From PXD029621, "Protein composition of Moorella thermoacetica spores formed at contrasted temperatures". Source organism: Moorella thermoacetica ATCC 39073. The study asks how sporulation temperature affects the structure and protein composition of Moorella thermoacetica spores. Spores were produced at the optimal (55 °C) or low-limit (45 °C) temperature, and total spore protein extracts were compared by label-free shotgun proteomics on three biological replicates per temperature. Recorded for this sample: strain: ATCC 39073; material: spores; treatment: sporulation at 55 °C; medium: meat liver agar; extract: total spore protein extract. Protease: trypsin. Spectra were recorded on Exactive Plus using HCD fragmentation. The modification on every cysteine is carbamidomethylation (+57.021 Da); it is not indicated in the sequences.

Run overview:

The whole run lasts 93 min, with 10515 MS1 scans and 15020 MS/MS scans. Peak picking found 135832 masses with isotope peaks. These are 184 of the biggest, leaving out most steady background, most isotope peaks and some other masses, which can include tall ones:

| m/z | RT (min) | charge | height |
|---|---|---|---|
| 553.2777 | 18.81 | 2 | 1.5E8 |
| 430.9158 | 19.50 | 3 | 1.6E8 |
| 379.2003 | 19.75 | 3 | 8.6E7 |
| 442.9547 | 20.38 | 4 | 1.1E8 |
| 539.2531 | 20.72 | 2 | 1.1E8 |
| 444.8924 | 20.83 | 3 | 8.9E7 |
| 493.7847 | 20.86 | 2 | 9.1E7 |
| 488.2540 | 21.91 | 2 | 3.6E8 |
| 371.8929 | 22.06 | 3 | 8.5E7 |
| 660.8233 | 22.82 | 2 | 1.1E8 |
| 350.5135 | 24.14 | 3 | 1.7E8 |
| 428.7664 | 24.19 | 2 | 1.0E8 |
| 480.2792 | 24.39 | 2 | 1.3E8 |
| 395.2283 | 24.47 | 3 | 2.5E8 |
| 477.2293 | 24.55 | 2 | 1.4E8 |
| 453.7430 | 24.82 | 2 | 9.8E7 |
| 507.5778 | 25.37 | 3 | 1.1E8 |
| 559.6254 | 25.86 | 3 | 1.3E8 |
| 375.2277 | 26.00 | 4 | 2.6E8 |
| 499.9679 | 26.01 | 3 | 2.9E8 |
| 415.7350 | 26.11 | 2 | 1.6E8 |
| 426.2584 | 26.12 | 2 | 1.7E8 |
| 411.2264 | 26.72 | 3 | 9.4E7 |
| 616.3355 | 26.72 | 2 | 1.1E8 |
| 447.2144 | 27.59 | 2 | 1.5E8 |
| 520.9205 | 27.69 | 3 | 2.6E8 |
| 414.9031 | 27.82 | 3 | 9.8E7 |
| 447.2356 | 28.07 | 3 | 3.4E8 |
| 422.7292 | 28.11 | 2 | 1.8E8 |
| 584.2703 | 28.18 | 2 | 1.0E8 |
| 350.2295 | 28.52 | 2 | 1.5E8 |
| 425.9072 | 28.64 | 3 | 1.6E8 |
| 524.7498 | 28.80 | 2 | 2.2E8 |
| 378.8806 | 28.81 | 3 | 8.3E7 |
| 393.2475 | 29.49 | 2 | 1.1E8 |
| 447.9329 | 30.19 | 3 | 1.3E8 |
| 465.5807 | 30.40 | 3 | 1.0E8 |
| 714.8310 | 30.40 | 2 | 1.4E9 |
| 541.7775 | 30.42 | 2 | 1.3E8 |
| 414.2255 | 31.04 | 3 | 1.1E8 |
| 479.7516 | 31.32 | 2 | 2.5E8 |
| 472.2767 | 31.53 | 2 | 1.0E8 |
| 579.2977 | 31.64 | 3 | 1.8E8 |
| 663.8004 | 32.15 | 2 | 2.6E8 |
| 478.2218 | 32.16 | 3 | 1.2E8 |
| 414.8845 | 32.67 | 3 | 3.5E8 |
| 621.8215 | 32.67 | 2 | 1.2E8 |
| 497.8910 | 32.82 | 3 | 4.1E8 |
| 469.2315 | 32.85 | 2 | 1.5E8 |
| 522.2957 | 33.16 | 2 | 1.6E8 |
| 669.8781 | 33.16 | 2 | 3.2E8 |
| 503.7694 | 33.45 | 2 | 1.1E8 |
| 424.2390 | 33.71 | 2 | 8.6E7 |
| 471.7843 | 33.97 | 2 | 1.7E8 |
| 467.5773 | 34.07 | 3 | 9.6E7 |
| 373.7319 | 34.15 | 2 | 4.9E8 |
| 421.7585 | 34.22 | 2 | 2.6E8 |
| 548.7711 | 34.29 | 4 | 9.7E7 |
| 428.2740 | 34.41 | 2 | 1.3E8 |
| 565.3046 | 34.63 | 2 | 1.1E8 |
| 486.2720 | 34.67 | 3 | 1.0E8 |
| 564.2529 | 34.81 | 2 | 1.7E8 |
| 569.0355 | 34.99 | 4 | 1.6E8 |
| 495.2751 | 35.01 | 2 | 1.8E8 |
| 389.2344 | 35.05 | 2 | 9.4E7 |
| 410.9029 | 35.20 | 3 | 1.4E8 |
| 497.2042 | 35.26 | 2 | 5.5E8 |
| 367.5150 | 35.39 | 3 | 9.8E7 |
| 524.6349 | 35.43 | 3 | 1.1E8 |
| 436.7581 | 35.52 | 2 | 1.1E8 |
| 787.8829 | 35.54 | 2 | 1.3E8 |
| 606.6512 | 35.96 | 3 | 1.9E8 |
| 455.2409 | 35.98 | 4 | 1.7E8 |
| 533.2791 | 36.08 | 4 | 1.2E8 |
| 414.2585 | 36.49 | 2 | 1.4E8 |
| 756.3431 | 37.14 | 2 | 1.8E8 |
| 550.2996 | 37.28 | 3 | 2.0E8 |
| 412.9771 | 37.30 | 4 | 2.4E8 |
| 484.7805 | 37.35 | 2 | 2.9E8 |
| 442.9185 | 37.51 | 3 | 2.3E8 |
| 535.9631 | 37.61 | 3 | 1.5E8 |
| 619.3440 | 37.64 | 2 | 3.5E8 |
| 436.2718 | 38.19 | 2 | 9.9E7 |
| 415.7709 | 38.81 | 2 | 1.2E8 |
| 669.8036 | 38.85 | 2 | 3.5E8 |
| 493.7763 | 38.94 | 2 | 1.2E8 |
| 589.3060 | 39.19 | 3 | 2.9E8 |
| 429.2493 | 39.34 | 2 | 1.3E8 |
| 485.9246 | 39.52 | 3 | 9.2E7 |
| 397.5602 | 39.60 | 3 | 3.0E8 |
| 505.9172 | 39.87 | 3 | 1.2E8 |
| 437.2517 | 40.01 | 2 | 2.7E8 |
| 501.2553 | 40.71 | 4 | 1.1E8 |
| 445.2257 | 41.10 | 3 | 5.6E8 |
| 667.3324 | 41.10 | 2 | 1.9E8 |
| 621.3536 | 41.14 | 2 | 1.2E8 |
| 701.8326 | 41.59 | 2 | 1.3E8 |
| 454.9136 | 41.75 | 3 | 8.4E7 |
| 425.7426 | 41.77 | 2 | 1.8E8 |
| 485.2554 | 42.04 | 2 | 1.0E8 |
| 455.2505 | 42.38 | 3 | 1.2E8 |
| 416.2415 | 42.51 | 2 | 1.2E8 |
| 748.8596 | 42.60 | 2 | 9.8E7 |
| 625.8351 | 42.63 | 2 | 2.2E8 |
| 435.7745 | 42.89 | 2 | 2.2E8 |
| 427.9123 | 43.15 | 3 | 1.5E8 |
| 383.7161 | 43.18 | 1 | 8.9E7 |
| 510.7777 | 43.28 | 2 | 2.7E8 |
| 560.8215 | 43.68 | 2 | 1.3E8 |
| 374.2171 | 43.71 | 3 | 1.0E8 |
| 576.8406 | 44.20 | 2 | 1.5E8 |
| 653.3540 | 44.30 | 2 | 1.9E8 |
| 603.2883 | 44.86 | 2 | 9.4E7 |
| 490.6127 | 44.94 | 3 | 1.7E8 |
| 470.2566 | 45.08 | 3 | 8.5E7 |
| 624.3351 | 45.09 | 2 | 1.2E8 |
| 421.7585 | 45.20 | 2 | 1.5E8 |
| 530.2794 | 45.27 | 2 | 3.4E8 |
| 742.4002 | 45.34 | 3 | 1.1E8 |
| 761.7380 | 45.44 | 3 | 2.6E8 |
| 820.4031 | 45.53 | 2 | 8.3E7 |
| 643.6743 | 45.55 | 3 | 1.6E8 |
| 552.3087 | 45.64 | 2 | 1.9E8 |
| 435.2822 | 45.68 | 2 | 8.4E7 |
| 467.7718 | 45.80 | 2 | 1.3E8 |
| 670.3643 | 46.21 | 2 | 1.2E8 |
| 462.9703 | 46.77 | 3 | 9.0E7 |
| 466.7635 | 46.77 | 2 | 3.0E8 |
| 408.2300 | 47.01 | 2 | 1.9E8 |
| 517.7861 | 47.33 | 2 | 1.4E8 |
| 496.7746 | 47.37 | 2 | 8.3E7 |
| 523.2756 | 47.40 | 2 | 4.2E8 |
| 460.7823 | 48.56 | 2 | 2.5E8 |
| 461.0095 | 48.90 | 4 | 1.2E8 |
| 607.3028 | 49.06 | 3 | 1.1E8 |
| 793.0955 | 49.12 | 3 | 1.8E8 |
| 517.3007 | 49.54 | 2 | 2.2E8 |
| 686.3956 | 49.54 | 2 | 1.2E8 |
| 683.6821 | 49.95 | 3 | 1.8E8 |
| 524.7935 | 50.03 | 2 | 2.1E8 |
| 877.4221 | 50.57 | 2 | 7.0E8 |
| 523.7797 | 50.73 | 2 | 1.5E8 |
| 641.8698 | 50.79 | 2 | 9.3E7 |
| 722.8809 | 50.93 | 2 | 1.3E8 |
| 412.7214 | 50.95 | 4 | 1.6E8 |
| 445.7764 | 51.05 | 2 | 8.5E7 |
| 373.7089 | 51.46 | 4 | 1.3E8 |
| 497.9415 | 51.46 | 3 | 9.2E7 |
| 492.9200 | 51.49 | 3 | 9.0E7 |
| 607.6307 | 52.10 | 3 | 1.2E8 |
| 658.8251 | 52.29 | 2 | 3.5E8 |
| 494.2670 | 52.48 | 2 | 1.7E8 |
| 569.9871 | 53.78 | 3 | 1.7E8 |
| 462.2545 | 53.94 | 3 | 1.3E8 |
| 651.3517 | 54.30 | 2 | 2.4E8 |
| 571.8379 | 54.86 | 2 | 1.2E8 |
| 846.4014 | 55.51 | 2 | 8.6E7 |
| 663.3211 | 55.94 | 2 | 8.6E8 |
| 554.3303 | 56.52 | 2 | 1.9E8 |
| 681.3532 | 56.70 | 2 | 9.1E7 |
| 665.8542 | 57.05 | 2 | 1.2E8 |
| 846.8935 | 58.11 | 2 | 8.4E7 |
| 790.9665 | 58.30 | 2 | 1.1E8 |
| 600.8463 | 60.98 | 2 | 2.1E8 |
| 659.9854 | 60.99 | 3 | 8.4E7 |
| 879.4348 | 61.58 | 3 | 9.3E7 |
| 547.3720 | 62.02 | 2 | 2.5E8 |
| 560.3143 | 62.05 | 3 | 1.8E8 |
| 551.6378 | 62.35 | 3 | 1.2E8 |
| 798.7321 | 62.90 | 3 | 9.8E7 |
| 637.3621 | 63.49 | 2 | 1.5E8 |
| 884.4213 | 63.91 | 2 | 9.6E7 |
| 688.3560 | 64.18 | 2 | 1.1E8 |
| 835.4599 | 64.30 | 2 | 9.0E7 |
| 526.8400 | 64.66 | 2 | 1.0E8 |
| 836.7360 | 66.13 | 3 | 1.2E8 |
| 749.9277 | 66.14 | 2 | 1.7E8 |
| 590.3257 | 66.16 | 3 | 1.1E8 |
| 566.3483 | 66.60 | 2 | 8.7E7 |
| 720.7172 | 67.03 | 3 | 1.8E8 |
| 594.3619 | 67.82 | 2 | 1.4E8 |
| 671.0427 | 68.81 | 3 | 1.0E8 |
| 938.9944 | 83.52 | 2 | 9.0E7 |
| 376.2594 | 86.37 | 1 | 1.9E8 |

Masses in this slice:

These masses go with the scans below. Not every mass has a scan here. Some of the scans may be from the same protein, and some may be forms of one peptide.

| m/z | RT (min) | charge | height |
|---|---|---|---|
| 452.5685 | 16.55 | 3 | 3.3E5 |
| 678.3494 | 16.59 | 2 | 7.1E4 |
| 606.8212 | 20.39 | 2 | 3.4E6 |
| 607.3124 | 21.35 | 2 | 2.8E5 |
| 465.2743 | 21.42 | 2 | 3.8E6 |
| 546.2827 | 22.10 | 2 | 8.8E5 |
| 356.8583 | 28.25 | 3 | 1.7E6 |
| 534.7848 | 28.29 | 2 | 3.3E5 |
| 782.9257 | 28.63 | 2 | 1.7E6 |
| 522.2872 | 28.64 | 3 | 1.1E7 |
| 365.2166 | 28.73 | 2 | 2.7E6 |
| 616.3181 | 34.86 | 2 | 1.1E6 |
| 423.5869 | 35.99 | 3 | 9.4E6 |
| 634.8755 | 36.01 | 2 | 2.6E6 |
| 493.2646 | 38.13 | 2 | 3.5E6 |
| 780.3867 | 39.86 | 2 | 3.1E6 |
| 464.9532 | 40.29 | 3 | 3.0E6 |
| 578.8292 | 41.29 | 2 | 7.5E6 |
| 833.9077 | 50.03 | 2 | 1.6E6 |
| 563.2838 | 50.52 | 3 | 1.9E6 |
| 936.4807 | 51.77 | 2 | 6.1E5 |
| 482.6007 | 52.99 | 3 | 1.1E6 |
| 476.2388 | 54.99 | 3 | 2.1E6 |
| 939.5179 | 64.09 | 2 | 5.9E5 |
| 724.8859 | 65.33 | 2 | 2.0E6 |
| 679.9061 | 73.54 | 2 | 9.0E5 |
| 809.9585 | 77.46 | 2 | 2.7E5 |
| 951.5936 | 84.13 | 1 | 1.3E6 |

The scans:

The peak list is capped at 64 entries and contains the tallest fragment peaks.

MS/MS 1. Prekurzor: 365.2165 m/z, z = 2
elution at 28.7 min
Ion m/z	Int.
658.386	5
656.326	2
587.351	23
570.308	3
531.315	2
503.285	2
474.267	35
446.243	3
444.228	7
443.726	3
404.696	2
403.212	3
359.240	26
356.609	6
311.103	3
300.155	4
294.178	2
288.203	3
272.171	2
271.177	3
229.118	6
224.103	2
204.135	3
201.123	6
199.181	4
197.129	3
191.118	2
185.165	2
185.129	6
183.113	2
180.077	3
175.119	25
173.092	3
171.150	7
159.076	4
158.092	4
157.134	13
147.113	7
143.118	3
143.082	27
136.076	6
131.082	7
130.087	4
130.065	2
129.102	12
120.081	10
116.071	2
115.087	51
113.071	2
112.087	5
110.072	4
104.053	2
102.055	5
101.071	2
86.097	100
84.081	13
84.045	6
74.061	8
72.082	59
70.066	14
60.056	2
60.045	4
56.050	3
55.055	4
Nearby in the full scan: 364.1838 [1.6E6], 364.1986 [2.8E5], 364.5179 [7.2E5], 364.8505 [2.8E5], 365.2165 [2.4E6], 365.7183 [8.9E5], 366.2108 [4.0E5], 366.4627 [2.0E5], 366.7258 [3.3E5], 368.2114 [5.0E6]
Candidate sequences:
1. AALDAIR (very strong)
Fragment ions: 86.10 Imm-L/I, 115.09 a(2), 474.27 y(4), 143.08 b(2), 359.24 y(3), 175.12 y(1), 587.35 y(5), 157.13 internal AL-CO, 201.12 internal LD-CO, 185.13 internal AL, 229.12 internal LD, 112.09 Imm-R-NH3, 658.39 y(6), 300.16 internal ALD, 158.09 y(1)-NH3, 288.20 y(2), 271.18 y(2)-NH3, 294.18 y(5) 2+

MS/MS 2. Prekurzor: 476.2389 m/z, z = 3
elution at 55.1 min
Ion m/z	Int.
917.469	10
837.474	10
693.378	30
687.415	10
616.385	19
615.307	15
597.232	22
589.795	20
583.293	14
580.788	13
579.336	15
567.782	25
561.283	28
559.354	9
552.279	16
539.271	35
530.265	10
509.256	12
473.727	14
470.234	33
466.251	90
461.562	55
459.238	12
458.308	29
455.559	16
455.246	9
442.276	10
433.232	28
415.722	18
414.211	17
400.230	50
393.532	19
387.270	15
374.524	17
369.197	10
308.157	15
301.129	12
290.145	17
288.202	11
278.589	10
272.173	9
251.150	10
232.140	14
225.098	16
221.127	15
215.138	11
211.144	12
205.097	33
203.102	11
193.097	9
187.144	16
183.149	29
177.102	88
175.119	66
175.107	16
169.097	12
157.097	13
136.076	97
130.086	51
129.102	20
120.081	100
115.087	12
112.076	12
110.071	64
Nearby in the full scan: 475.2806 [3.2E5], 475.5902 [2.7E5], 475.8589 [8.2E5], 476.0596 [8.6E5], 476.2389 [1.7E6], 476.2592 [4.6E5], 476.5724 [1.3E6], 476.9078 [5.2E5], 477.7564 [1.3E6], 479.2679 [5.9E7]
Candidate sequences: no reliable match

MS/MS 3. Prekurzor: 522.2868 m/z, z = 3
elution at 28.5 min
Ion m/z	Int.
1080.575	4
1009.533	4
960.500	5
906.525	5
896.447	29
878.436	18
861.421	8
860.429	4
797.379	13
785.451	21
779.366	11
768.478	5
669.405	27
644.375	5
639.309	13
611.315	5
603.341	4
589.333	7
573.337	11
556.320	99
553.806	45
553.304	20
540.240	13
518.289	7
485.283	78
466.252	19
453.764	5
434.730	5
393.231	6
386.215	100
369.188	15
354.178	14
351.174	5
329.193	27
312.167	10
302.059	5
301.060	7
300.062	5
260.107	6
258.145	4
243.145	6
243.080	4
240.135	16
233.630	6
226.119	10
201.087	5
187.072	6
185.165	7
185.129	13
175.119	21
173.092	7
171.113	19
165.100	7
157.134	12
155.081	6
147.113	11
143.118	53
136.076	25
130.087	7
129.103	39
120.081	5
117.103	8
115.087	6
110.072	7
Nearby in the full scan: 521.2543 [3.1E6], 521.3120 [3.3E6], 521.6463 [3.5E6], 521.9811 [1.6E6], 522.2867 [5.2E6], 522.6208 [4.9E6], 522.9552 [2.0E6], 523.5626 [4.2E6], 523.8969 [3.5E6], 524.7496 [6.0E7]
Candidate sequences:
1. EKPQQGEVIAVGPGR (very strong)
Fragment ions: 386.22 y(4), 556.32 y(6), 485.28 y(5), 143.12 internal AV-CO, 896.45 b(8), 669.41 y(7), 329.19 y(3), 175.12 y(1), 171.11 internal AV, 878.44 b(8)-H2O, 240.14 b(2)-H2O, 369.19 y(4)-NH3, 354.18 internal PQQ, 540.24 internal PQQGE, 797.38 b(7), 185.13 internal IA, 639.31 internal PQQGEV, 157.13 internal IA-CO, 779.37 b(7)-H2O, 226.12 internal PQ, 312.17 y(3)-NH3, 165.10 y(3) 2+, 155.08 internal GP, 187.07 internal GE, 243.15 y(5) 2+, 768.48 y(8), 611.32 b(5), 1009.53 b(9), 258.15 b(2), 1080.58 b(10)

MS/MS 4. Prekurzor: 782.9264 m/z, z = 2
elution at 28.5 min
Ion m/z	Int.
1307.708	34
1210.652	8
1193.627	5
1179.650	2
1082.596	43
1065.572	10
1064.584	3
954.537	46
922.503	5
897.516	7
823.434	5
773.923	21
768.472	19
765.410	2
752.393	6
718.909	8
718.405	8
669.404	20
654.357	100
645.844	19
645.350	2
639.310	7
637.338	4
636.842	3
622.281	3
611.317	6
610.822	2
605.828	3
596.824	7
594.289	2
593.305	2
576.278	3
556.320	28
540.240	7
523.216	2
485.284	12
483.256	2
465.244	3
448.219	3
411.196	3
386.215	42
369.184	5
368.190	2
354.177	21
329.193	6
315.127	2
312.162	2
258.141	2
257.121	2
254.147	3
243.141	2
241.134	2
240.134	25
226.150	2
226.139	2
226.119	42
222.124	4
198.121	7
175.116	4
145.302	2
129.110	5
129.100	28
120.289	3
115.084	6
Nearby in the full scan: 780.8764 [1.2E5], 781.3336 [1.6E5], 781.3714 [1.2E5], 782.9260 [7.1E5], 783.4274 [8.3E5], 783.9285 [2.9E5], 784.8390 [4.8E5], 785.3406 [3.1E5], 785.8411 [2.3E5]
The same neutral mass as scan 3, in a different charge state and at about the same time. Shared peaks include scan 3's b(5), y(1), y(3), y(4), y(5), y(6), y(7) and y(8).
Candidate sequences:
1. EKPQQGEVIAVGPGR (very strong)
Fragment ions: 654.36 y(13) 2+, 954.54 y(10), 1082.60 y(11), 226.12 internal PQ, 386.22 y(4), 1307.71 y(13), 556.32 y(6), 240.13 b(2)-H2O, 354.18 internal PQQ, 773.92 p-H2O 2+, 669.40 y(7), 645.84 y(13)-NH3 2+, 768.47 y(8), 485.28 y(5), 1065.57 y(11)-NH3, 718.91 y(14) 2+ iso1, 1210.65 y(12), 718.41 y(14) 2+, 639.31 internal PQQGEV, 897.52 y(9), 596.82 y(12)-H2O 2+, 540.24 internal PQQGE, 329.19 y(3), 611.32 b(5), 369.18 y(4)-NH3, 1193.63 y(12)-NH3, 175.12 y(1), 1064.58 y(11)-H2O, 605.83 y(12) 2+, 465.24 b(4)-H2O, 411.20 internal PQQG, 483.26 b(4), 258.14 b(2), 593.31 b(5)-H2O, 645.35 y(13)-H2O 2+, 594.29 b(5)-NH3, 315.13 internal QGE

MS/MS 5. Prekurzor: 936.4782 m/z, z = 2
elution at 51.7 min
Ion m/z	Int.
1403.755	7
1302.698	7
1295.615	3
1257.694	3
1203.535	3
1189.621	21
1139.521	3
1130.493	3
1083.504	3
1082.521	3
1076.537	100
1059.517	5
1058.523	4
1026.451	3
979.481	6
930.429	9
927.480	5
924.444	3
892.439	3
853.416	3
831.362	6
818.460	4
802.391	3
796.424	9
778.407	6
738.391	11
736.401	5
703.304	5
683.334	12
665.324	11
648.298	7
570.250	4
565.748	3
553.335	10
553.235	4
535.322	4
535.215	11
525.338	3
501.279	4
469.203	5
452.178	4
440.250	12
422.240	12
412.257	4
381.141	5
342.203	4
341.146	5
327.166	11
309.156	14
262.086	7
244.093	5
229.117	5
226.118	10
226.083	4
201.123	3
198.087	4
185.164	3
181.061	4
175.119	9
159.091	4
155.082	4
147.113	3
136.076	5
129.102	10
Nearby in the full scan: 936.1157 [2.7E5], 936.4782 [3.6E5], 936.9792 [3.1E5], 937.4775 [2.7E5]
Candidate sequences:
1. QDPGATIIPGGESFQQVK (very strong)
Fragment ions: 1076.54 y(10), 1189.62 y(11), 683.33 b(7), 440.25 internal PGATI, 665.32 b(7)-H2O, 327.17 internal PGAT, 226.12 internal PGA, 129.10 y(1)-H2O, 553.34 internal PGATII, 796.42 b(8), 1302.70 y(12), 1403.76 y(13), 778.41 b(8)-H2O, 979.48 y(9), 244.09 b(2), 927.48 p-H2O 2+, 381.14 b(4)-NH3, 1059.52 y(10)-NH3, 341.15 b(3), 469.20 b(5), 736.40 y(6), 570.25 b(6), 452.18 b(5)-NH3, 226.08 b(2)-H2O, 155.08 internal PG, 1058.52 y(10)-H2O, 147.11 y(1)

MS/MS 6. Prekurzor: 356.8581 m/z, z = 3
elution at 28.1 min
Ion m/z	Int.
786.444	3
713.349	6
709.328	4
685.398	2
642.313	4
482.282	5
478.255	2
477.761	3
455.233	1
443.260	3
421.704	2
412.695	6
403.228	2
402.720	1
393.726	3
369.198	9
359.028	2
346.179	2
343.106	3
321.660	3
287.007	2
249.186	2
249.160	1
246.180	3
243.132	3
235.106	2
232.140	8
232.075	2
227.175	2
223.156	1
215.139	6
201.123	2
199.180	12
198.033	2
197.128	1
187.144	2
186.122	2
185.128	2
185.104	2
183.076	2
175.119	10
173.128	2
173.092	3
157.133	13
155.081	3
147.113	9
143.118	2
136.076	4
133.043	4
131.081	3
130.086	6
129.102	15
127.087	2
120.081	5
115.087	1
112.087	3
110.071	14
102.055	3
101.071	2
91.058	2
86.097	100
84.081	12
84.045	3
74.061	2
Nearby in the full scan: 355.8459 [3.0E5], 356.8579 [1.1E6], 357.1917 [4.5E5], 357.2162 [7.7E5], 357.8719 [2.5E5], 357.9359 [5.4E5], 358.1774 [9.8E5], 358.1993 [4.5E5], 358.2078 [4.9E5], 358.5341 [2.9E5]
Candidate sequences:
1. LLEACLHGR (very strong)
Fragment ions: 86.10 Imm-L/I, 110.07 Imm-H, 199.18 a(2), 175.12 y(1), 369.20 y(3), 232.14 y(2), 215.14 internal LE-CO, 412.70 y(7)-H2O 2+, 713.35 y(6), 482.28 y(4), 642.31 y(5), 133.04 Imm-C(cam), 321.66 y(5) 2+, 243.13 internal LE, 112.09 Imm-R-NH3, 84.05 Imm-E-H2O, 102.06 Imm-E, 185.10 y(3) 2+, 227.18 b(2), 421.70 y(7) 2+, 232.08 internal AC

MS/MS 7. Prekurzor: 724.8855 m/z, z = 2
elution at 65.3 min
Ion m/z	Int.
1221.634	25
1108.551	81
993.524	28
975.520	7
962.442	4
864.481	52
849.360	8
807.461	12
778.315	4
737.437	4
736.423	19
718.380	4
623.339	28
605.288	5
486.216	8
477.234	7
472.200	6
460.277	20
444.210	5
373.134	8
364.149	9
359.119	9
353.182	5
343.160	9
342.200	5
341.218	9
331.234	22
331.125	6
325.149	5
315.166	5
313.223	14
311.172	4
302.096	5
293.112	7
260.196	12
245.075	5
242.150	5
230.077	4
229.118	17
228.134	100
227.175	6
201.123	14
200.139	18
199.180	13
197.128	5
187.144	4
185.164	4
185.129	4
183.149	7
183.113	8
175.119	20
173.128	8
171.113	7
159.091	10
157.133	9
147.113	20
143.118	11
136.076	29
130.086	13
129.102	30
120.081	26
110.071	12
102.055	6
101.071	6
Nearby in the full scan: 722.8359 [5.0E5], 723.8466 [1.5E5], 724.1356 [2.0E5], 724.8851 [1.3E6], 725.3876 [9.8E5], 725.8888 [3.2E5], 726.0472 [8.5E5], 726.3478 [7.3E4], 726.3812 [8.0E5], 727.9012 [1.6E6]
Candidate sequences:
1. GGIIDEGALYEALK (very strong)
Fragment ions: 228.13 b(3), 1108.55 y(10), 864.48 y(8), 129.10 y(1)-H2O, 136.08 Imm-Y, 993.52 y(9), 623.34 y(5), 1221.63 y(11), 331.23 y(3), 460.28 y(4), 147.11 y(1), 736.42 y(6), 200.14 a(3), 229.12 internal ID, 313.22 y(3)-H2O, 201.12 internal ID-CO, 130.09 y(1)-NH3, 199.18 internal II-CO, 807.46 y(7), 260.20 y(2), 143.12 internal GI-CO, 341.22 b(4), 157.13 internal AL-CO, 364.15 internal YEA, 373.13 internal DEGA, 477.23 internal ALYE, 975.52 y(9)-H2O, 293.11 internal YE, 171.11 internal GI, 102.06 Imm-E, 227.18 internal II, 245.08 internal DE, 342.20 internal IID, 302.10 internal DEG, 242.15 internal GAL, 185.13 internal AL

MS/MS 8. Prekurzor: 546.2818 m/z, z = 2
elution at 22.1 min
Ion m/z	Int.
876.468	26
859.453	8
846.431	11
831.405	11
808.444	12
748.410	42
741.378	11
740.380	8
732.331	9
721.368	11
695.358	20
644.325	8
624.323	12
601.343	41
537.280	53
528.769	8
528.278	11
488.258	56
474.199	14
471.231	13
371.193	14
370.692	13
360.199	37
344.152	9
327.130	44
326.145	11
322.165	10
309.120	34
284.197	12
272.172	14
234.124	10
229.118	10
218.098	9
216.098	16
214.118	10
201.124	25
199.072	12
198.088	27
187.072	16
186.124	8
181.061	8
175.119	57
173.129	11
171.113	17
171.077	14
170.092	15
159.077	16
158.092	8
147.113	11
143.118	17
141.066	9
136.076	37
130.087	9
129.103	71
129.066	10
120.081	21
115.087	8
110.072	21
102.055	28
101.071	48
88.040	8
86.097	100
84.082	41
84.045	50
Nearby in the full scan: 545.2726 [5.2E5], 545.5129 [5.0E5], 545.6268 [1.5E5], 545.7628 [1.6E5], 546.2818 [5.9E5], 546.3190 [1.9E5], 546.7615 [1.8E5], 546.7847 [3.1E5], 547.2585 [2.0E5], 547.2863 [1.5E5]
Candidate sequences:
1. QSQFIQGQR (very strong)
Fragment ions: 86.10 Imm-L/I, 175.12 y(1), 488.26 y(4), 537.28 p-H2O 2+, 84.05 Imm-Q-NH3, 101.07 a(1), 327.13 b(3)-NH3, 748.41 y(6), 601.34 y(5), 360.20 y(3), 198.09 b(2)-H2O, 876.47 y(7), 120.08 Imm-F, 216.10 b(2), 474.20 b(4)-NH3, 471.23 y(4)-NH3, 199.07 b(2)-NH3, 326.15 b(3)-H2O, 158.09 y(1)-NH3

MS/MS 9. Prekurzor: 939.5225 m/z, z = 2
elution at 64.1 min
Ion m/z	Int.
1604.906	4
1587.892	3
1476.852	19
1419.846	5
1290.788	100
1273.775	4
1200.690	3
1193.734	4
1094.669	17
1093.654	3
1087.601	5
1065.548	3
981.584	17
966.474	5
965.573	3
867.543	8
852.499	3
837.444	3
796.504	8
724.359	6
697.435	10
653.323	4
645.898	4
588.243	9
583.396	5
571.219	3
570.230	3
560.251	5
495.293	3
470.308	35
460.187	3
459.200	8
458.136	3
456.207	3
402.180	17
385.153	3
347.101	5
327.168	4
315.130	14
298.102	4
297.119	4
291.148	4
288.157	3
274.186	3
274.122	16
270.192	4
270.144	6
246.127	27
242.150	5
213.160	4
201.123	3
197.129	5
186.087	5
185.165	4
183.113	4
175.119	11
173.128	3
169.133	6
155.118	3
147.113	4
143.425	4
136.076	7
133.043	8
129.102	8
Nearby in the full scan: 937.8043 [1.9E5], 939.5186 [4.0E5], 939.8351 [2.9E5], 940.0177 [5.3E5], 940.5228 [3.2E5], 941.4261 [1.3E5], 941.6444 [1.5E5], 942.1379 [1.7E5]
Candidate sequences:
1. CLQGEPVLNAVNIPVVR (strong)
Fragment ions: 1290.79 y(12), 470.31 y(4), 246.13 a(2), 1476.85 y(14), 1094.67 y(10), 981.58 y(9), 402.18 b(3), 274.12 b(2), 315.13 internal QGE, 175.12 y(1), 697.44 y(6), 588.24 b(5), 796.50 y(7), 867.54 y(8), 133.04 a(1), 459.20 b(4), 169.13 internal PV-CO, 242.15 internal LQ, 197.13 internal PV, 186.09 internal QG, 583.40 y(5), 560.25 a(5), 297.12 internal QGE-H2O, 1604.91 y(15), 1193.73 y(11), 185.17 internal VL-CO, 213.16 internal VL, 645.90 y(12) 2+, 385.15 b(3)-NH3, 1587.89 y(15)-NH3, 570.23 b(5)-H2O, 274.19 y(2), 495.29 internal PVLNA, 571.22 b(5)-NH3

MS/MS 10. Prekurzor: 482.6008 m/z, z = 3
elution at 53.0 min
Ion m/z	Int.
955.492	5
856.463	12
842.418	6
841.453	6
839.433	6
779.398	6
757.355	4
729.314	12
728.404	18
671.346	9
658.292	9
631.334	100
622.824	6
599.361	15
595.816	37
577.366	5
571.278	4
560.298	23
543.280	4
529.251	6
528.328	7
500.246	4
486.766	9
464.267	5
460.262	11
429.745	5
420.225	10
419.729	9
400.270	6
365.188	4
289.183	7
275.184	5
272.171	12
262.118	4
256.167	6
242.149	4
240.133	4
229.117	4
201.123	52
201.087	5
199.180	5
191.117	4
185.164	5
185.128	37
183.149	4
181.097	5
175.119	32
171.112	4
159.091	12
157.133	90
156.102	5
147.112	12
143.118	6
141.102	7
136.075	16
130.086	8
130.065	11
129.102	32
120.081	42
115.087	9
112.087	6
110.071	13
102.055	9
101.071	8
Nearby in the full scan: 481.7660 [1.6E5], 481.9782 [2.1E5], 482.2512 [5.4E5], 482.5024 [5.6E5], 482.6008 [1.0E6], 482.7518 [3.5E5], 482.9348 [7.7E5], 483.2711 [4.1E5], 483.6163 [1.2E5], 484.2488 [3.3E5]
Candidate sequences:
1. ALAAFNGILDRER (very strong)
Fragment ions: 631.33 y(11) 2+, 157.13 a(2), 201.12 internal LD-CO, 120.08 Imm-F, 185.13 b(2), 595.82 y(10) 2+, 175.12 y(1), 560.30 y(9) 2+, 460.26 y(3), 671.35 y(5)-NH3, 486.77 y(8) 2+, 102.06 Imm-E, 256.17 b(3), 143.12 internal GI-CO, 622.82 y(11)-NH3 2+, 112.09 Imm-R-NH3, 841.45 y(7)-NH3, 429.75 y(7) 2+, 955.49 y(8)-NH3, 229.12 internal LD, 171.11 internal GI, 262.12 internal FN

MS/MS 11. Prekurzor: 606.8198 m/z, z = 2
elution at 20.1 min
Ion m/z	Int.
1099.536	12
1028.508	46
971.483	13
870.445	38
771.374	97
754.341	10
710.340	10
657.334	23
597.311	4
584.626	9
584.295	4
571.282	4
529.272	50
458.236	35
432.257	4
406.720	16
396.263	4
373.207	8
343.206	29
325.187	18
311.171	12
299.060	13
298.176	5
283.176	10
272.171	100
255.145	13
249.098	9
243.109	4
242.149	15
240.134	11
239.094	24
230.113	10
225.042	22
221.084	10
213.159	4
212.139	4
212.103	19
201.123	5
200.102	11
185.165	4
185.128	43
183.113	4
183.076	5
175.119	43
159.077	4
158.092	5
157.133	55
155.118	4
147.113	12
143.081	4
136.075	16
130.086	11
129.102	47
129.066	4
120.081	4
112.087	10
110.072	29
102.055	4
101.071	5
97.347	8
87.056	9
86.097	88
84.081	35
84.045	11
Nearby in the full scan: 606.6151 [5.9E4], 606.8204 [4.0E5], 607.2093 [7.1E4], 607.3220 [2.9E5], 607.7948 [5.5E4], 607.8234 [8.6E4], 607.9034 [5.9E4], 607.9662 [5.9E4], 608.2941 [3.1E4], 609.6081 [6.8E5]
Candidate sequences:
1. LAGTVNQAGEPR (very strong)
Fragment ions: 272.17 y(2), 771.37 y(7), 86.10 Imm-L/I, 157.13 a(2), 529.27 y(5), 1028.51 y(10), 175.12 y(1), 185.13 b(2), 870.45 y(8), 458.24 y(4), 657.33 y(6), 212.10 internal AGT-H2O, 325.19 b(4)-H2O, 242.15 b(3), 255.15 y(2)-NH3, 971.48 y(9), 1099.54 y(11), 200.10 internal QA, 84.05 Imm-E-H2O, 754.34 y(7)-NH3, 112.09 Imm-R-NH3, 230.11 internal AGT, 87.06 Imm-N, 158.09 y(1)-NH3, 201.12 internal TV, 101.07 Imm-Q, 102.06 Imm-E, 129.07 internal AG, 159.08 internal GT, 243.11 internal NQ, 183.11 internal TV-H2O

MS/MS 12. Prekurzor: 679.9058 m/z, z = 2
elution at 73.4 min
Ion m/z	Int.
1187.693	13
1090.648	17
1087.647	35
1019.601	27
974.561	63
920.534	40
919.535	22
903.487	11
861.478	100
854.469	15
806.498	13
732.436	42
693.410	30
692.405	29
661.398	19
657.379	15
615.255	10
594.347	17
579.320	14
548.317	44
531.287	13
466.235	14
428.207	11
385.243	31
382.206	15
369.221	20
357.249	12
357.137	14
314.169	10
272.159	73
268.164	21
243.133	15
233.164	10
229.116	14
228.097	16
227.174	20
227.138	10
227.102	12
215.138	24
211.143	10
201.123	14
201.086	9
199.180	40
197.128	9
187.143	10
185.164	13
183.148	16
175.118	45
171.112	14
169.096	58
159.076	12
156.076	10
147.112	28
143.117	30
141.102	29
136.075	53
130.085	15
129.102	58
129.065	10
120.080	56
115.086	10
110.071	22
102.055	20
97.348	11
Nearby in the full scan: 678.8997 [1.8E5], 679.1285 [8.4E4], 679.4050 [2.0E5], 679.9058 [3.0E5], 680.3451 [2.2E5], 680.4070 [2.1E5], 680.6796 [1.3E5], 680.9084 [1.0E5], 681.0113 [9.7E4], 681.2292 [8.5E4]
Candidate sequences:
1. TGILIEALPYIR (very strong)
Fragment ions: 861.48 y(7), 272.16 b(3), 974.56 y(8), 136.08 Imm-Y, 175.12 y(1), 548.32 y(4), 732.44 y(6), 1087.65 y(9), 385.24 b(4), 102.06 Imm-E, 661.40 y(5), 531.29 y(4)-NH3, 357.25 a(4), 159.08 b(2), 314.17 internal IEA

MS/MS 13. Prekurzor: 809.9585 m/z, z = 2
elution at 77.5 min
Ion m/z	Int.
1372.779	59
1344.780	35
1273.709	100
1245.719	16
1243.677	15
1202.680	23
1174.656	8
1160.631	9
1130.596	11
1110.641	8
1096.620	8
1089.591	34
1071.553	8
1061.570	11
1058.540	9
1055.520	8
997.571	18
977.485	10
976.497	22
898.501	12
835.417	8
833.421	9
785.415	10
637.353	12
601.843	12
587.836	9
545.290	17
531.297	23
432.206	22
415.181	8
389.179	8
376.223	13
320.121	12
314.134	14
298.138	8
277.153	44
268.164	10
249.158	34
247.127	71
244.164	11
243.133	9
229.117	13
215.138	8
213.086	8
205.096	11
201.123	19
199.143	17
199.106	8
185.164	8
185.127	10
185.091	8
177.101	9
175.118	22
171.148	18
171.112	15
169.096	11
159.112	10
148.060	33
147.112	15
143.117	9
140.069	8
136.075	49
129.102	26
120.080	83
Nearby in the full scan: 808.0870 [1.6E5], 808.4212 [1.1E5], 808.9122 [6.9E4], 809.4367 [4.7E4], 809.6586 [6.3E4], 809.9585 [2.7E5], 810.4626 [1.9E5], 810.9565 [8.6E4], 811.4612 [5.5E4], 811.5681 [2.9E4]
Candidate sequences:
1. YLVLSERDILAVVE (very strong)
Fragment ions: 1273.71 b(11), 247.13 y(2), 1372.78 b(12), 136.08 Imm-Y, 277.15 b(2), 1344.78 a(12), 249.16 a(2), 1089.59 b(9), 148.06 y(1), 1202.68 b(10), 976.50 b(8), 201.12 internal LS, 171.15 internal VV-CO, 545.29 b(9) 2+, 199.14 internal VV, 1245.72 a(11), 171.11 internal AV, 1243.68 y(11), 229.12 y(2)-H2O, 376.22 b(3), 601.84 b(10) 2+, 637.35 b(11) 2+, 1130.60 y(10), 185.13 internal LA, 143.12 internal AV-CO

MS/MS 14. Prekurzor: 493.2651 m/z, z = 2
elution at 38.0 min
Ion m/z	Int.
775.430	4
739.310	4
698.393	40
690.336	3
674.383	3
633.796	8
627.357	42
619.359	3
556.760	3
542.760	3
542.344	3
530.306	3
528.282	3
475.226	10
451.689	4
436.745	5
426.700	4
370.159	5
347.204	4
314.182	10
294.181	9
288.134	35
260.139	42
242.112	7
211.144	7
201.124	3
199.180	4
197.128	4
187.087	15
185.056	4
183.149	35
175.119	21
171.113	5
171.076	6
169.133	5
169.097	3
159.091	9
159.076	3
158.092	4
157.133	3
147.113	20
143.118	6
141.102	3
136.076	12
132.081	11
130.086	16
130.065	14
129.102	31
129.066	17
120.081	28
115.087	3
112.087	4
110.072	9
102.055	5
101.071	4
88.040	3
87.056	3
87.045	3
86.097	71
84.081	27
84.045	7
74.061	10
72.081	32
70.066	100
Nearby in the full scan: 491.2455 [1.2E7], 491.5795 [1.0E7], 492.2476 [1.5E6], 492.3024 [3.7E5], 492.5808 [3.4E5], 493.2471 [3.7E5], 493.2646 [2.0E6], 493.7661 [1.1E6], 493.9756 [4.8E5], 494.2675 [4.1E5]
Candidate sequences:
1. TWAPNLQR (very strong)
Fragment ions: 70.07 Imm-P, 86.10 Imm-L/I, 260.14 a(2), 627.36 y(5), 698.39 y(6), 288.13 b(2), 175.12 y(1), 74.06 a(1), 314.18 y(5) 2+, 159.09 Imm-W, 84.05 Imm-Q-NH3, 101.07 Imm-Q, 158.09 y(1)-NH3, 112.09 Imm-R-NH3, 530.31 y(4), 87.06 Imm-N, 141.10 internal AP-CO, 169.10 internal AP

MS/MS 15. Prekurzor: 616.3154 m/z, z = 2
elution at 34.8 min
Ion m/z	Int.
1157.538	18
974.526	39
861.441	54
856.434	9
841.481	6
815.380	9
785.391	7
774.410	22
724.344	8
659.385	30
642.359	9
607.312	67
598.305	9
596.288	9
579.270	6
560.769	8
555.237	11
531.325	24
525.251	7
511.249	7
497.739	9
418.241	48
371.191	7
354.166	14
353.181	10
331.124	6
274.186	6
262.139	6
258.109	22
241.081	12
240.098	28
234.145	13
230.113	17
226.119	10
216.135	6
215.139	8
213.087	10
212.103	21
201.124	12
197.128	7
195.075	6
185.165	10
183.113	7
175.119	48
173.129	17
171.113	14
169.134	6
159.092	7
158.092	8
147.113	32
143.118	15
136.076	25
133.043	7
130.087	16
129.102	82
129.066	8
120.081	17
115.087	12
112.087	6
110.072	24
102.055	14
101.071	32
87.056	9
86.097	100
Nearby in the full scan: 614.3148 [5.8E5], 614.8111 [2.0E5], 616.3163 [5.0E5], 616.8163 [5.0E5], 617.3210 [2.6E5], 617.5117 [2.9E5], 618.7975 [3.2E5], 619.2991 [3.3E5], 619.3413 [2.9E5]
Candidate sequences:
1. QELSDQIGSVR (very strong)
Fragment ions: 86.10 Imm-L/I, 607.31 p-H2O 2+, 861.44 y(8), 418.24 y(4), 175.12 y(1), 974.53 y(9), 101.07 a(1), 659.39 y(6), 240.10 b(2)-H2O, 531.33 y(5), 774.41 y(7), 258.11 b(2), 173.13 internal LS-CO, 230.11 a(2), 143.12 internal IG-CO, 354.17 b(3)-NH3, 102.06 Imm-E, 171.11 internal IG, 201.12 internal LS, 241.08 b(2)-NH3, 555.24 b(5)-H2O, 353.18 b(3)-H2O, 642.36 y(6)-NH3, 158.09 y(1)-NH3, 371.19 b(3), 183.11 internal LS-H2O, 274.19 y(2), 331.12 internal SDQ, 112.09 Imm-R-NH3

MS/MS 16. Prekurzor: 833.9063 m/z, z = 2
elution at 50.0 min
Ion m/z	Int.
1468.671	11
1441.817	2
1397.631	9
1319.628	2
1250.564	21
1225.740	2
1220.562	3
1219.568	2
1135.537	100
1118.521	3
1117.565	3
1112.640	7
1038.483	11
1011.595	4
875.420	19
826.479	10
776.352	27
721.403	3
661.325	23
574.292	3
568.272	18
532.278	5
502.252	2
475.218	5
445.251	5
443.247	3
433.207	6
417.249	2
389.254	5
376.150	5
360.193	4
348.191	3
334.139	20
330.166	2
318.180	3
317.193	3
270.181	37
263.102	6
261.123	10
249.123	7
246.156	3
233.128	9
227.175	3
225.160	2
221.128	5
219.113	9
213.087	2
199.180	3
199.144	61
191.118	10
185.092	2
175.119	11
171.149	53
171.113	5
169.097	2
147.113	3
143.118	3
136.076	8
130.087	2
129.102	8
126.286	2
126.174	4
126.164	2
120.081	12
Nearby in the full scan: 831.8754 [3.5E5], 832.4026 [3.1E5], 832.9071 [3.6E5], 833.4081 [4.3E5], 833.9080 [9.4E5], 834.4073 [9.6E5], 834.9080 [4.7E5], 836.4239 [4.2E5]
Candidate sequences:
1. VVAFDPYVDSEQAAR (very strong)
Fragment ions: 1135.54 y(10), 199.14 b(2), 171.15 a(2), 270.18 b(3), 776.35 y(7), 661.33 y(6), 1250.56 y(11), 334.14 internal AFD, 875.42 y(8), 568.27 y(10) 2+, 120.08 Imm-F, 1468.67 y(13), 1038.48 y(9), 175.12 y(1), 261.12 internal PY, 191.12 internal AF-CO, 1397.63 y(12), 219.11 internal AF, 233.13 internal PY-CO, 136.08 Imm-Y, 263.10 internal FD, 433.21 internal VAFD, 445.25 y(4), 389.25 a(4), 171.11 internal VA, 475.22 internal DPYV, 532.28 b(5), 376.15 internal DPY, 360.19 internal PYV, 246.16 y(2), 574.29 y(5), 317.19 y(3), 143.12 internal VA-CO, 318.18 internal VAF, 417.25 b(4), 213.09 internal DP, 185.09 internal DP-CO

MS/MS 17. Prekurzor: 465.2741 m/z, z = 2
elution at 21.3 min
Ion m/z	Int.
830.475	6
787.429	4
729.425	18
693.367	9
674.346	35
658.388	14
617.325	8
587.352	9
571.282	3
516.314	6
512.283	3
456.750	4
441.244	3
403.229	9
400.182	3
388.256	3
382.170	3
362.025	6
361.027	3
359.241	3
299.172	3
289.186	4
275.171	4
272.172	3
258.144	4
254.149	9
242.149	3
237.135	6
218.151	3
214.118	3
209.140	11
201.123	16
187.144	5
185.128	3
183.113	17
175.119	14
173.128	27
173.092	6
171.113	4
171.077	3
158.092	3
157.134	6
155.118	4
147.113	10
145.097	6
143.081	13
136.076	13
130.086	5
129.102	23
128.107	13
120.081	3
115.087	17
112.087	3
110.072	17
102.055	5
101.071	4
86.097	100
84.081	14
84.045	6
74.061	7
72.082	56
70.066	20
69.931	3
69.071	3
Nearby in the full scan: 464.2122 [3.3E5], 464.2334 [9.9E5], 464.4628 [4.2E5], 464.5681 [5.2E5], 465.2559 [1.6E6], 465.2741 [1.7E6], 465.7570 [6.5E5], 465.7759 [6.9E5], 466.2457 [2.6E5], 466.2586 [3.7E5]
Candidate sequences:
1. VTAAAINAAK (very strong)
Fragment ions: 86.10 Imm-L/I, 72.08 Imm-V, 173.13 a(2), 129.10 y(1)-H2O, 729.43 y(8), 183.11 b(2)-H2O, 201.12 b(2), 84.08 Imm-K-NH3, 658.39 y(7), 147.11 y(1), 587.35 y(6), 403.23 y(4), 254.15 b(3)-H2O, 74.06 Imm-T, 145.10 internal TA-CO, 157.13 internal AI-CO, 173.09 internal TA, 830.48 y(9), 516.31 y(5), 130.09 y(1)-NH3, 289.19 y(3), 299.17 internal AIN, 185.13 internal AI, 218.15 y(2), 214.12 internal AAA
Likely co-fragmented peptide: AAIGGGDLQK (2+), giving 143.08 b(2), 275.17 y(2), 388.26 y(3), 617.33 y(6), 674.35 y(7), 787.43 y(8)

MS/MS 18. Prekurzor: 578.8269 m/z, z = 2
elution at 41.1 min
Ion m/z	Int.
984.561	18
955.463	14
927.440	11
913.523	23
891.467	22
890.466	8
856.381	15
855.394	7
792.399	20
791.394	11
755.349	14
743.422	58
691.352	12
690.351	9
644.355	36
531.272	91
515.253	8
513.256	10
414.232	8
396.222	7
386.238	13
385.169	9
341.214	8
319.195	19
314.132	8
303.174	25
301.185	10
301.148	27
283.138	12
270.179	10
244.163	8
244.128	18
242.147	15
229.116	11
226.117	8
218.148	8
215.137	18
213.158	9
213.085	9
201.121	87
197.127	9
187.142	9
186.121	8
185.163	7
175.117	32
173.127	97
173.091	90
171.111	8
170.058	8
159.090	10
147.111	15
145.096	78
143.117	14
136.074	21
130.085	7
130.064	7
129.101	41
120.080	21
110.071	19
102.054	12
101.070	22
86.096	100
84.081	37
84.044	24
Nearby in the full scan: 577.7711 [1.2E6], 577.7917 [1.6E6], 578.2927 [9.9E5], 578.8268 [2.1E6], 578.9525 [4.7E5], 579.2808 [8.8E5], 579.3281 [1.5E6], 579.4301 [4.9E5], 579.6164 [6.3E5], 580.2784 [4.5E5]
Candidate sequences:
1. TAAGIVLPDTAK (strong)
Fragment ions: 86.10 Imm-L/I, 531.27 y(5), 173.09 b(2), 201.12 y(2)-NH3, 145.10 a(2), 743.42 y(7), 129.10 y(1)-H2O, 84.08 Imm-K-NH3, 644.36 y(6), 301.15 b(4), 913.52 y(9), 319.20 y(3), 984.56 y(10), 244.13 b(3), 242.15 internal AGI, 147.11 y(1), 143.12 internal GI-CO, 386.24 a(5), 283.14 b(4)-H2O, 301.19 y(3)-H2O, 270.18 internal GIV, 385.17 internal PDTA, 213.16 internal IV, 213.09 internal PD, 414.23 b(5), 314.13 internal PDT, 341.21 internal AGIV, 218.15 y(2), 171.11 internal GI, 226.12 b(3)-H2O, 396.22 b(5)-H2O, 185.16 internal IV-CO, 130.09 y(1)-NH3

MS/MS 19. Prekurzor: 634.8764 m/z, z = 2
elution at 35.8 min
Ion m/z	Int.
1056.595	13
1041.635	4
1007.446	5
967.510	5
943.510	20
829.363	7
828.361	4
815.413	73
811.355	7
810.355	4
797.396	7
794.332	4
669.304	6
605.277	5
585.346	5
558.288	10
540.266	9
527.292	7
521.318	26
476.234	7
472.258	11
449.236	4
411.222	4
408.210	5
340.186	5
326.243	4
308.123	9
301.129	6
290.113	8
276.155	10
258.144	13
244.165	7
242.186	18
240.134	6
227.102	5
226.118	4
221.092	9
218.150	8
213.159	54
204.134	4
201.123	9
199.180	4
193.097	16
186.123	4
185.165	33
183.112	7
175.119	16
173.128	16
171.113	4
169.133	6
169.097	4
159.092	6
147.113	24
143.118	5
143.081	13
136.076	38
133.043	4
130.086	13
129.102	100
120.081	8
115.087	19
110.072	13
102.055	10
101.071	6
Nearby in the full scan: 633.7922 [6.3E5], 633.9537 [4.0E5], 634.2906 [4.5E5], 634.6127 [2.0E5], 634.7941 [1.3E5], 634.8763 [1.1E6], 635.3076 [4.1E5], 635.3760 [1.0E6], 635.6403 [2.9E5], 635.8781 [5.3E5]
Candidate sequences:
1. VLIKPLEAEEK (very strong)
Fragment ions: 129.10 y(1)-H2O, 815.41 y(7), 213.16 b(2), 185.17 a(2), 147.11 y(1), 943.51 y(8), 1056.60 y(9), 258.14 y(2)-H2O, 130.09 y(1)-NH3, 472.26 y(8) 2+, 102.06 Imm-E, 276.16 y(2), 540.27 internal PLEAE, 797.40 y(7)-H2O, 476.23 y(4), 669.30 internal PLEAEE, 605.28 y(5), 340.19 internal PLE, 408.21 y(7) 2+, 585.35 y(10) 2+, 326.24 b(3), 411.22 internal PLEA

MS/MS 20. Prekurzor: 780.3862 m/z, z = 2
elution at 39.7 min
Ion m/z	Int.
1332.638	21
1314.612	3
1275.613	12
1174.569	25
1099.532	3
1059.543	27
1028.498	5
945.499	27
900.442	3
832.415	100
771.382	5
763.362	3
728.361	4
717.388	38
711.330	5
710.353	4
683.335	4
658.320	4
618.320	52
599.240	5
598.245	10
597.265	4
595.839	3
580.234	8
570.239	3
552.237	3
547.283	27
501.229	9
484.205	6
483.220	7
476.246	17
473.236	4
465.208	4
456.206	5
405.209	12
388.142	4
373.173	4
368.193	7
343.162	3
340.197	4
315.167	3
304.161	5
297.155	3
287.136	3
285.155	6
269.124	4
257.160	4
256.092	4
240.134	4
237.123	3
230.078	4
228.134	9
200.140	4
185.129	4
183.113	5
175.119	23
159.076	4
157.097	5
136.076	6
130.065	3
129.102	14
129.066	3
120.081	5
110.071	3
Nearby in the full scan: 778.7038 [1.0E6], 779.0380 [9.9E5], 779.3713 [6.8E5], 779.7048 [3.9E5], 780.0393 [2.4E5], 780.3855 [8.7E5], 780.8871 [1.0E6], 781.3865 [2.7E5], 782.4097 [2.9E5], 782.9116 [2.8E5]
Candidate sequences:
1. AGVGTDNIDVAAATER (very strong)
Fragment ions: 832.42 y(8), 618.32 y(6), 717.39 y(7), 547.28 y(5), 1059.54 y(10), 945.50 y(9), 1174.57 y(11), 175.12 y(1), 1332.64 y(13), 476.25 y(4), 129.10 internal GV-CO, 1275.61 y(12), 405.21 y(3), 598.25 b(7)-NH3, 501.23 b(6), 228.13 b(3), 368.19 b(5)-H2O, 483.22 b(6)-H2O, 285.16 b(4), 304.16 y(2), 771.38 p-H2O 2+, 711.33 b(8)-NH3, 157.10 internal GV, 159.08 internal GT, 257.16 a(4), 200.14 a(3), 728.36 b(8), 473.24 a(6), 373.17 internal VGTD, 230.08 internal DN, 597.27 b(7)-H2O, 710.35 b(8)-H2O, 287.14 y(2)-NH3, 343.16 internal DNI, 315.17 internal GVGT, 129.07 b(2)

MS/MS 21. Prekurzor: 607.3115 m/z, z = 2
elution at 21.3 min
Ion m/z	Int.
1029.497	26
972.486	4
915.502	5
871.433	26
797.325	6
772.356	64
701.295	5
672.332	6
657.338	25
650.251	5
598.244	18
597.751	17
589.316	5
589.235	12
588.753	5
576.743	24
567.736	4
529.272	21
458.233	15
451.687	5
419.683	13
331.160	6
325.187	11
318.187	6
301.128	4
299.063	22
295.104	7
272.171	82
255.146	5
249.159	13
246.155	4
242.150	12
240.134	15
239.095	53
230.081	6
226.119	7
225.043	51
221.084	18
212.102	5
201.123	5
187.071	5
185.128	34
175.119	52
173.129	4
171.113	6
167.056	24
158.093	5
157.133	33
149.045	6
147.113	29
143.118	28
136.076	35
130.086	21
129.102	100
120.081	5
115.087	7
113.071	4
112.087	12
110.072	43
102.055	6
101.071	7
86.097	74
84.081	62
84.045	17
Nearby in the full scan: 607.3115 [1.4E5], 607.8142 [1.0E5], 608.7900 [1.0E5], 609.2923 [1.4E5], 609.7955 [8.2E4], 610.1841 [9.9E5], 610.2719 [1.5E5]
Compared with scan 11, the neutral mass is about 0.98 Da heavier. Shared peaks include scan 11's b(2), b(3), y(1), y(2), y(4), y(5) and y(6). Moved by the same mass: that scan's y(7) to 772.36, y(8) to 871.43, y(9) to 972.49, y(10) to 1029.50.
Candidate sequences:
1. LAGTVN[+0.9840]QAGEPR (very strong)
Fragment ions: 272.17 y(2), 86.10 Imm-L/I, 772.36 y(7), 175.12 y(1), 185.13 b(2), 157.13 a(2), 871.43 y(8), 1029.50 y(10), 657.34 y(6), 529.27 y(5), 84.05 Imm-E-H2O, 458.23 y(4), 242.15 b(3), 112.09 Imm-R-NH3, 325.19 b(4)-H2O, 101.07 Imm-Q, 102.06 Imm-E, 158.09 y(1)-NH3, 255.15 y(2)-NH3, 972.49 y(9)

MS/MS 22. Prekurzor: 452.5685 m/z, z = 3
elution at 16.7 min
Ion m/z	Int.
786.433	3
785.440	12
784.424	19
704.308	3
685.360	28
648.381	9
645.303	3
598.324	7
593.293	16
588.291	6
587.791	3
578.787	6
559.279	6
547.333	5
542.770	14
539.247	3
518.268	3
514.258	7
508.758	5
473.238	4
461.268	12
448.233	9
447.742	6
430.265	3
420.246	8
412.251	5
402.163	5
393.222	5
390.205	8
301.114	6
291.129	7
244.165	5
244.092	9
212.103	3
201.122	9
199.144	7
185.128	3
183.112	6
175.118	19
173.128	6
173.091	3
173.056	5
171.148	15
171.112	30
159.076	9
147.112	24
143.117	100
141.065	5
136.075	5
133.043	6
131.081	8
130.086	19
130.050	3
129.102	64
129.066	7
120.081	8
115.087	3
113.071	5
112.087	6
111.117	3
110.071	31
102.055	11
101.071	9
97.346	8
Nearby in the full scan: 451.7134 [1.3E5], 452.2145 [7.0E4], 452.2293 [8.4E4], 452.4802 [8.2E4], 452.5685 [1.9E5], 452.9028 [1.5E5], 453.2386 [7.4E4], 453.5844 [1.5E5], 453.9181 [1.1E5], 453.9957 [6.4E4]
Candidate sequences:
1. AVTGN[+0.9840]QVSHSNIK (strong)
2. AVTGNQ[+0.9840]VSHSNIK (very weak)
Localization is not certain.
Fragment ions (best match): 143.12 a(2), 129.10 y(1)-H2O, 110.07 Imm-H, 171.11 b(2), 685.36 y(6), 147.11 y(1), 130.09 y(1)-NH3, 784.42 y(7), 593.29 y(11) 2+, 542.77 y(10) 2+, 461.27 y(4), 201.12 internal VT, 448.23 y(8)-NH3 2+, 159.08 internal TG, 244.09 internal N[+0.9840]Q, 101.07 Imm-Q, 131.08 internal TG-CO, 598.32 y(5), 514.26 y(9) 2+, 447.74 y(8)-H2O 2+, 301.11 internal GN[+0.9840]Q, 183.11 internal VT-H2O, 173.13 internal VT-CO, 244.17 a(3), 402.16 internal TGN[+0.9840]Q, 173.06 internal GN[+0.9840], 141.07 internal TG-H2O

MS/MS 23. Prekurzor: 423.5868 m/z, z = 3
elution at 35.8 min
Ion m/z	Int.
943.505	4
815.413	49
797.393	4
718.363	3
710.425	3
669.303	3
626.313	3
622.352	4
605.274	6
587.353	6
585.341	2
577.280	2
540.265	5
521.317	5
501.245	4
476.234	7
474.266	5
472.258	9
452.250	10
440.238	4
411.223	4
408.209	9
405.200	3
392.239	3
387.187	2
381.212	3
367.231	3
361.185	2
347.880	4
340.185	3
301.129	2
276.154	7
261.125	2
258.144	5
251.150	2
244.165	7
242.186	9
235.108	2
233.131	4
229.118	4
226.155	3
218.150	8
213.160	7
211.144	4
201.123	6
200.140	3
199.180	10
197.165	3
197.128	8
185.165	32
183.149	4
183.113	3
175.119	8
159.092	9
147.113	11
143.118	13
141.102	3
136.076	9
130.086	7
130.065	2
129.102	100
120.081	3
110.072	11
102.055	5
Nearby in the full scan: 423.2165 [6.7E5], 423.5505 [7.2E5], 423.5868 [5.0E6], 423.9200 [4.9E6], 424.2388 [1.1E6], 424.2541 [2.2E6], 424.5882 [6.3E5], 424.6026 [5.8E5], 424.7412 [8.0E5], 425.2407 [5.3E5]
Same neutral mass as scan 19, in a different charge state and at about the same time. Shared peaks include scan 19's y(2), y(4), y(5), y(7), y(7) 2+, y(8), y(8) 2+ and y(10) 2+.
Candidate sequences:
1. VLIKPLEAEEK (very strong)
Fragment ions: 129.10 y(1)-H2O, 815.41 y(7), 185.17 a(2), 147.11 y(1), 408.21 y(7) 2+, 472.26 y(8) 2+, 130.09 y(1)-NH3, 476.23 y(4), 213.16 b(2), 276.15 y(2), 605.27 y(5), 540.27 internal PLEAE, 258.14 y(2)-H2O, 102.06 Imm-E, 411.22 internal PLEA, 943.51 y(8), 340.19 internal PLE, 718.36 y(6), 669.30 internal PLEAEE, 405.20 y(3), 585.34 y(10) 2+, 387.19 y(3)-H2O

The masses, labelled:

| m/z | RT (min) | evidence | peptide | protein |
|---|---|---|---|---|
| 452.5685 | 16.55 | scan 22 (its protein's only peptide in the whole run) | AVTGN[+0.9840]QVSHSNIK (site uncertain) | rpmB (rests on one peptide) |
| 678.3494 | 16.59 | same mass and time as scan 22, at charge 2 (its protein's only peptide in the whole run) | AVTGN[+0.9840]QVSHSNIK (site uncertain) | rpmB (rests on one peptide) |
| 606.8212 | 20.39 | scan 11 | LAGTVNQAGEPR | D-3-phosphoglycerate dehydrogenase (Q2RMH9) |
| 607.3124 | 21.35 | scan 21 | LAGTVN[+0.9840]QAGEPR | D-3-phosphoglycerate dehydrogenase (Q2RMH9) |
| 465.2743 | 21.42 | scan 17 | VTAAAINAAK | D-3-phosphoglycerate dehydrogenase (Q2RMH9) |
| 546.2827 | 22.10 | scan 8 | QSQFIQGQR | argB |
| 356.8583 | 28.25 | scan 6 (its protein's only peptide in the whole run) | LLEACLHGR | PIN domain-containing protein (Q2RG19) (rests on one peptide) |
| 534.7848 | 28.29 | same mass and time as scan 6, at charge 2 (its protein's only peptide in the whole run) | LLEACLHGR | PIN domain-containing protein (Q2RG19) (rests on one peptide) |
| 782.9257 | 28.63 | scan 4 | EKPQQGEVIAVGPGR | groES |
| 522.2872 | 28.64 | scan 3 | EKPQQGEVIAVGPGR | groES |
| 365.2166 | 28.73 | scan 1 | AALDAIR | D-3-phosphoglycerate dehydrogenase (Q2RMH9) |
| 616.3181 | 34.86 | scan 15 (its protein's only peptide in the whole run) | QELSDQIGSVR | Apolipoprotein A1/A4/E domain protein (Q2RKJ1) (rests on one peptide) |
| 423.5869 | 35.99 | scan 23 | VLIKPLEAEEK | groES |
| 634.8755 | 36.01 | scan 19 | VLIKPLEAEEK | groES |
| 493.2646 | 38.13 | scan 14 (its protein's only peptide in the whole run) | TWAPNLQR | rpmB (rests on one peptide) |
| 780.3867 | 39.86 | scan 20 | AGVGTDNIDVAAATER | D-3-phosphoglycerate dehydrogenase (Q2RMH9) |
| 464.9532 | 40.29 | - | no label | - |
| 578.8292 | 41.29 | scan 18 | TAAGIVLPDTAK | groES |
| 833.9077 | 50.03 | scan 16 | VVAFDPYVDSEQAAR | D-3-phosphoglycerate dehydrogenase (Q2RMH9) |
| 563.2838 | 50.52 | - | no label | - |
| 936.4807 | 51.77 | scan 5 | QDPGATIIPGGESFQQVK | Alpha-ribazole phosphatase (Q2RJH0) |
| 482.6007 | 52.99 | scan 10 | ALAAFNGILDRER | Alpha-ribazole phosphatase (Q2RJH0) |
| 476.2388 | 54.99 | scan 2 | no label | - |
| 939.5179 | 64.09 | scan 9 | CLQGEPVLNAVNIPVVR | D-3-phosphoglycerate dehydrogenase (Q2RMH9) |
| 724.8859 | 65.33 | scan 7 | GGIIDEGALYEALK | D-3-phosphoglycerate dehydrogenase (Q2RMH9) |
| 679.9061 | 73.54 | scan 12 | TGILIEALPYIR | argB |
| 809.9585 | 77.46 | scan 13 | YLVLSERDILAVVE | groES |
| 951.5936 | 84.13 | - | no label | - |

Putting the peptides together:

- Scans 1, 7, 9, 11, 16, 17, 20 and 21: 7 peptides of D-3-phosphoglycerate dehydrogenase (Moth_0020, Q2RMH9). These scans cover residues 53-62, 70-85, 165-179, 231-244, 300-316, 425-436 and 506-512 of its 525 residues.
- Scans 3, 4, 13, 18, 19 and 23: 4 peptides of Co-chaperonin GroES (groES, Q2RGL7). These scans cover residues 10-47 and 82-95 of its 95 residues.
- Scans 5 and 10: 2 peptides of Alpha-ribazole phosphatase (Moth_1105, Q2RJH0). These scans cover residues 111-128 and 131-143 of its 214 residues.
- Scans 8 and 12: 2 peptides of Acetylglutamate kinase (argB, Q2RG64). These scans cover residues 9-20 and 79-87 of its 296 residues.
- Scans 14 and 22: 2 peptides of Large ribosomal subunit protein bL28 (rpmB, Q2RK02). These scans cover residues 11-23 and 27-34 of its 62 residues.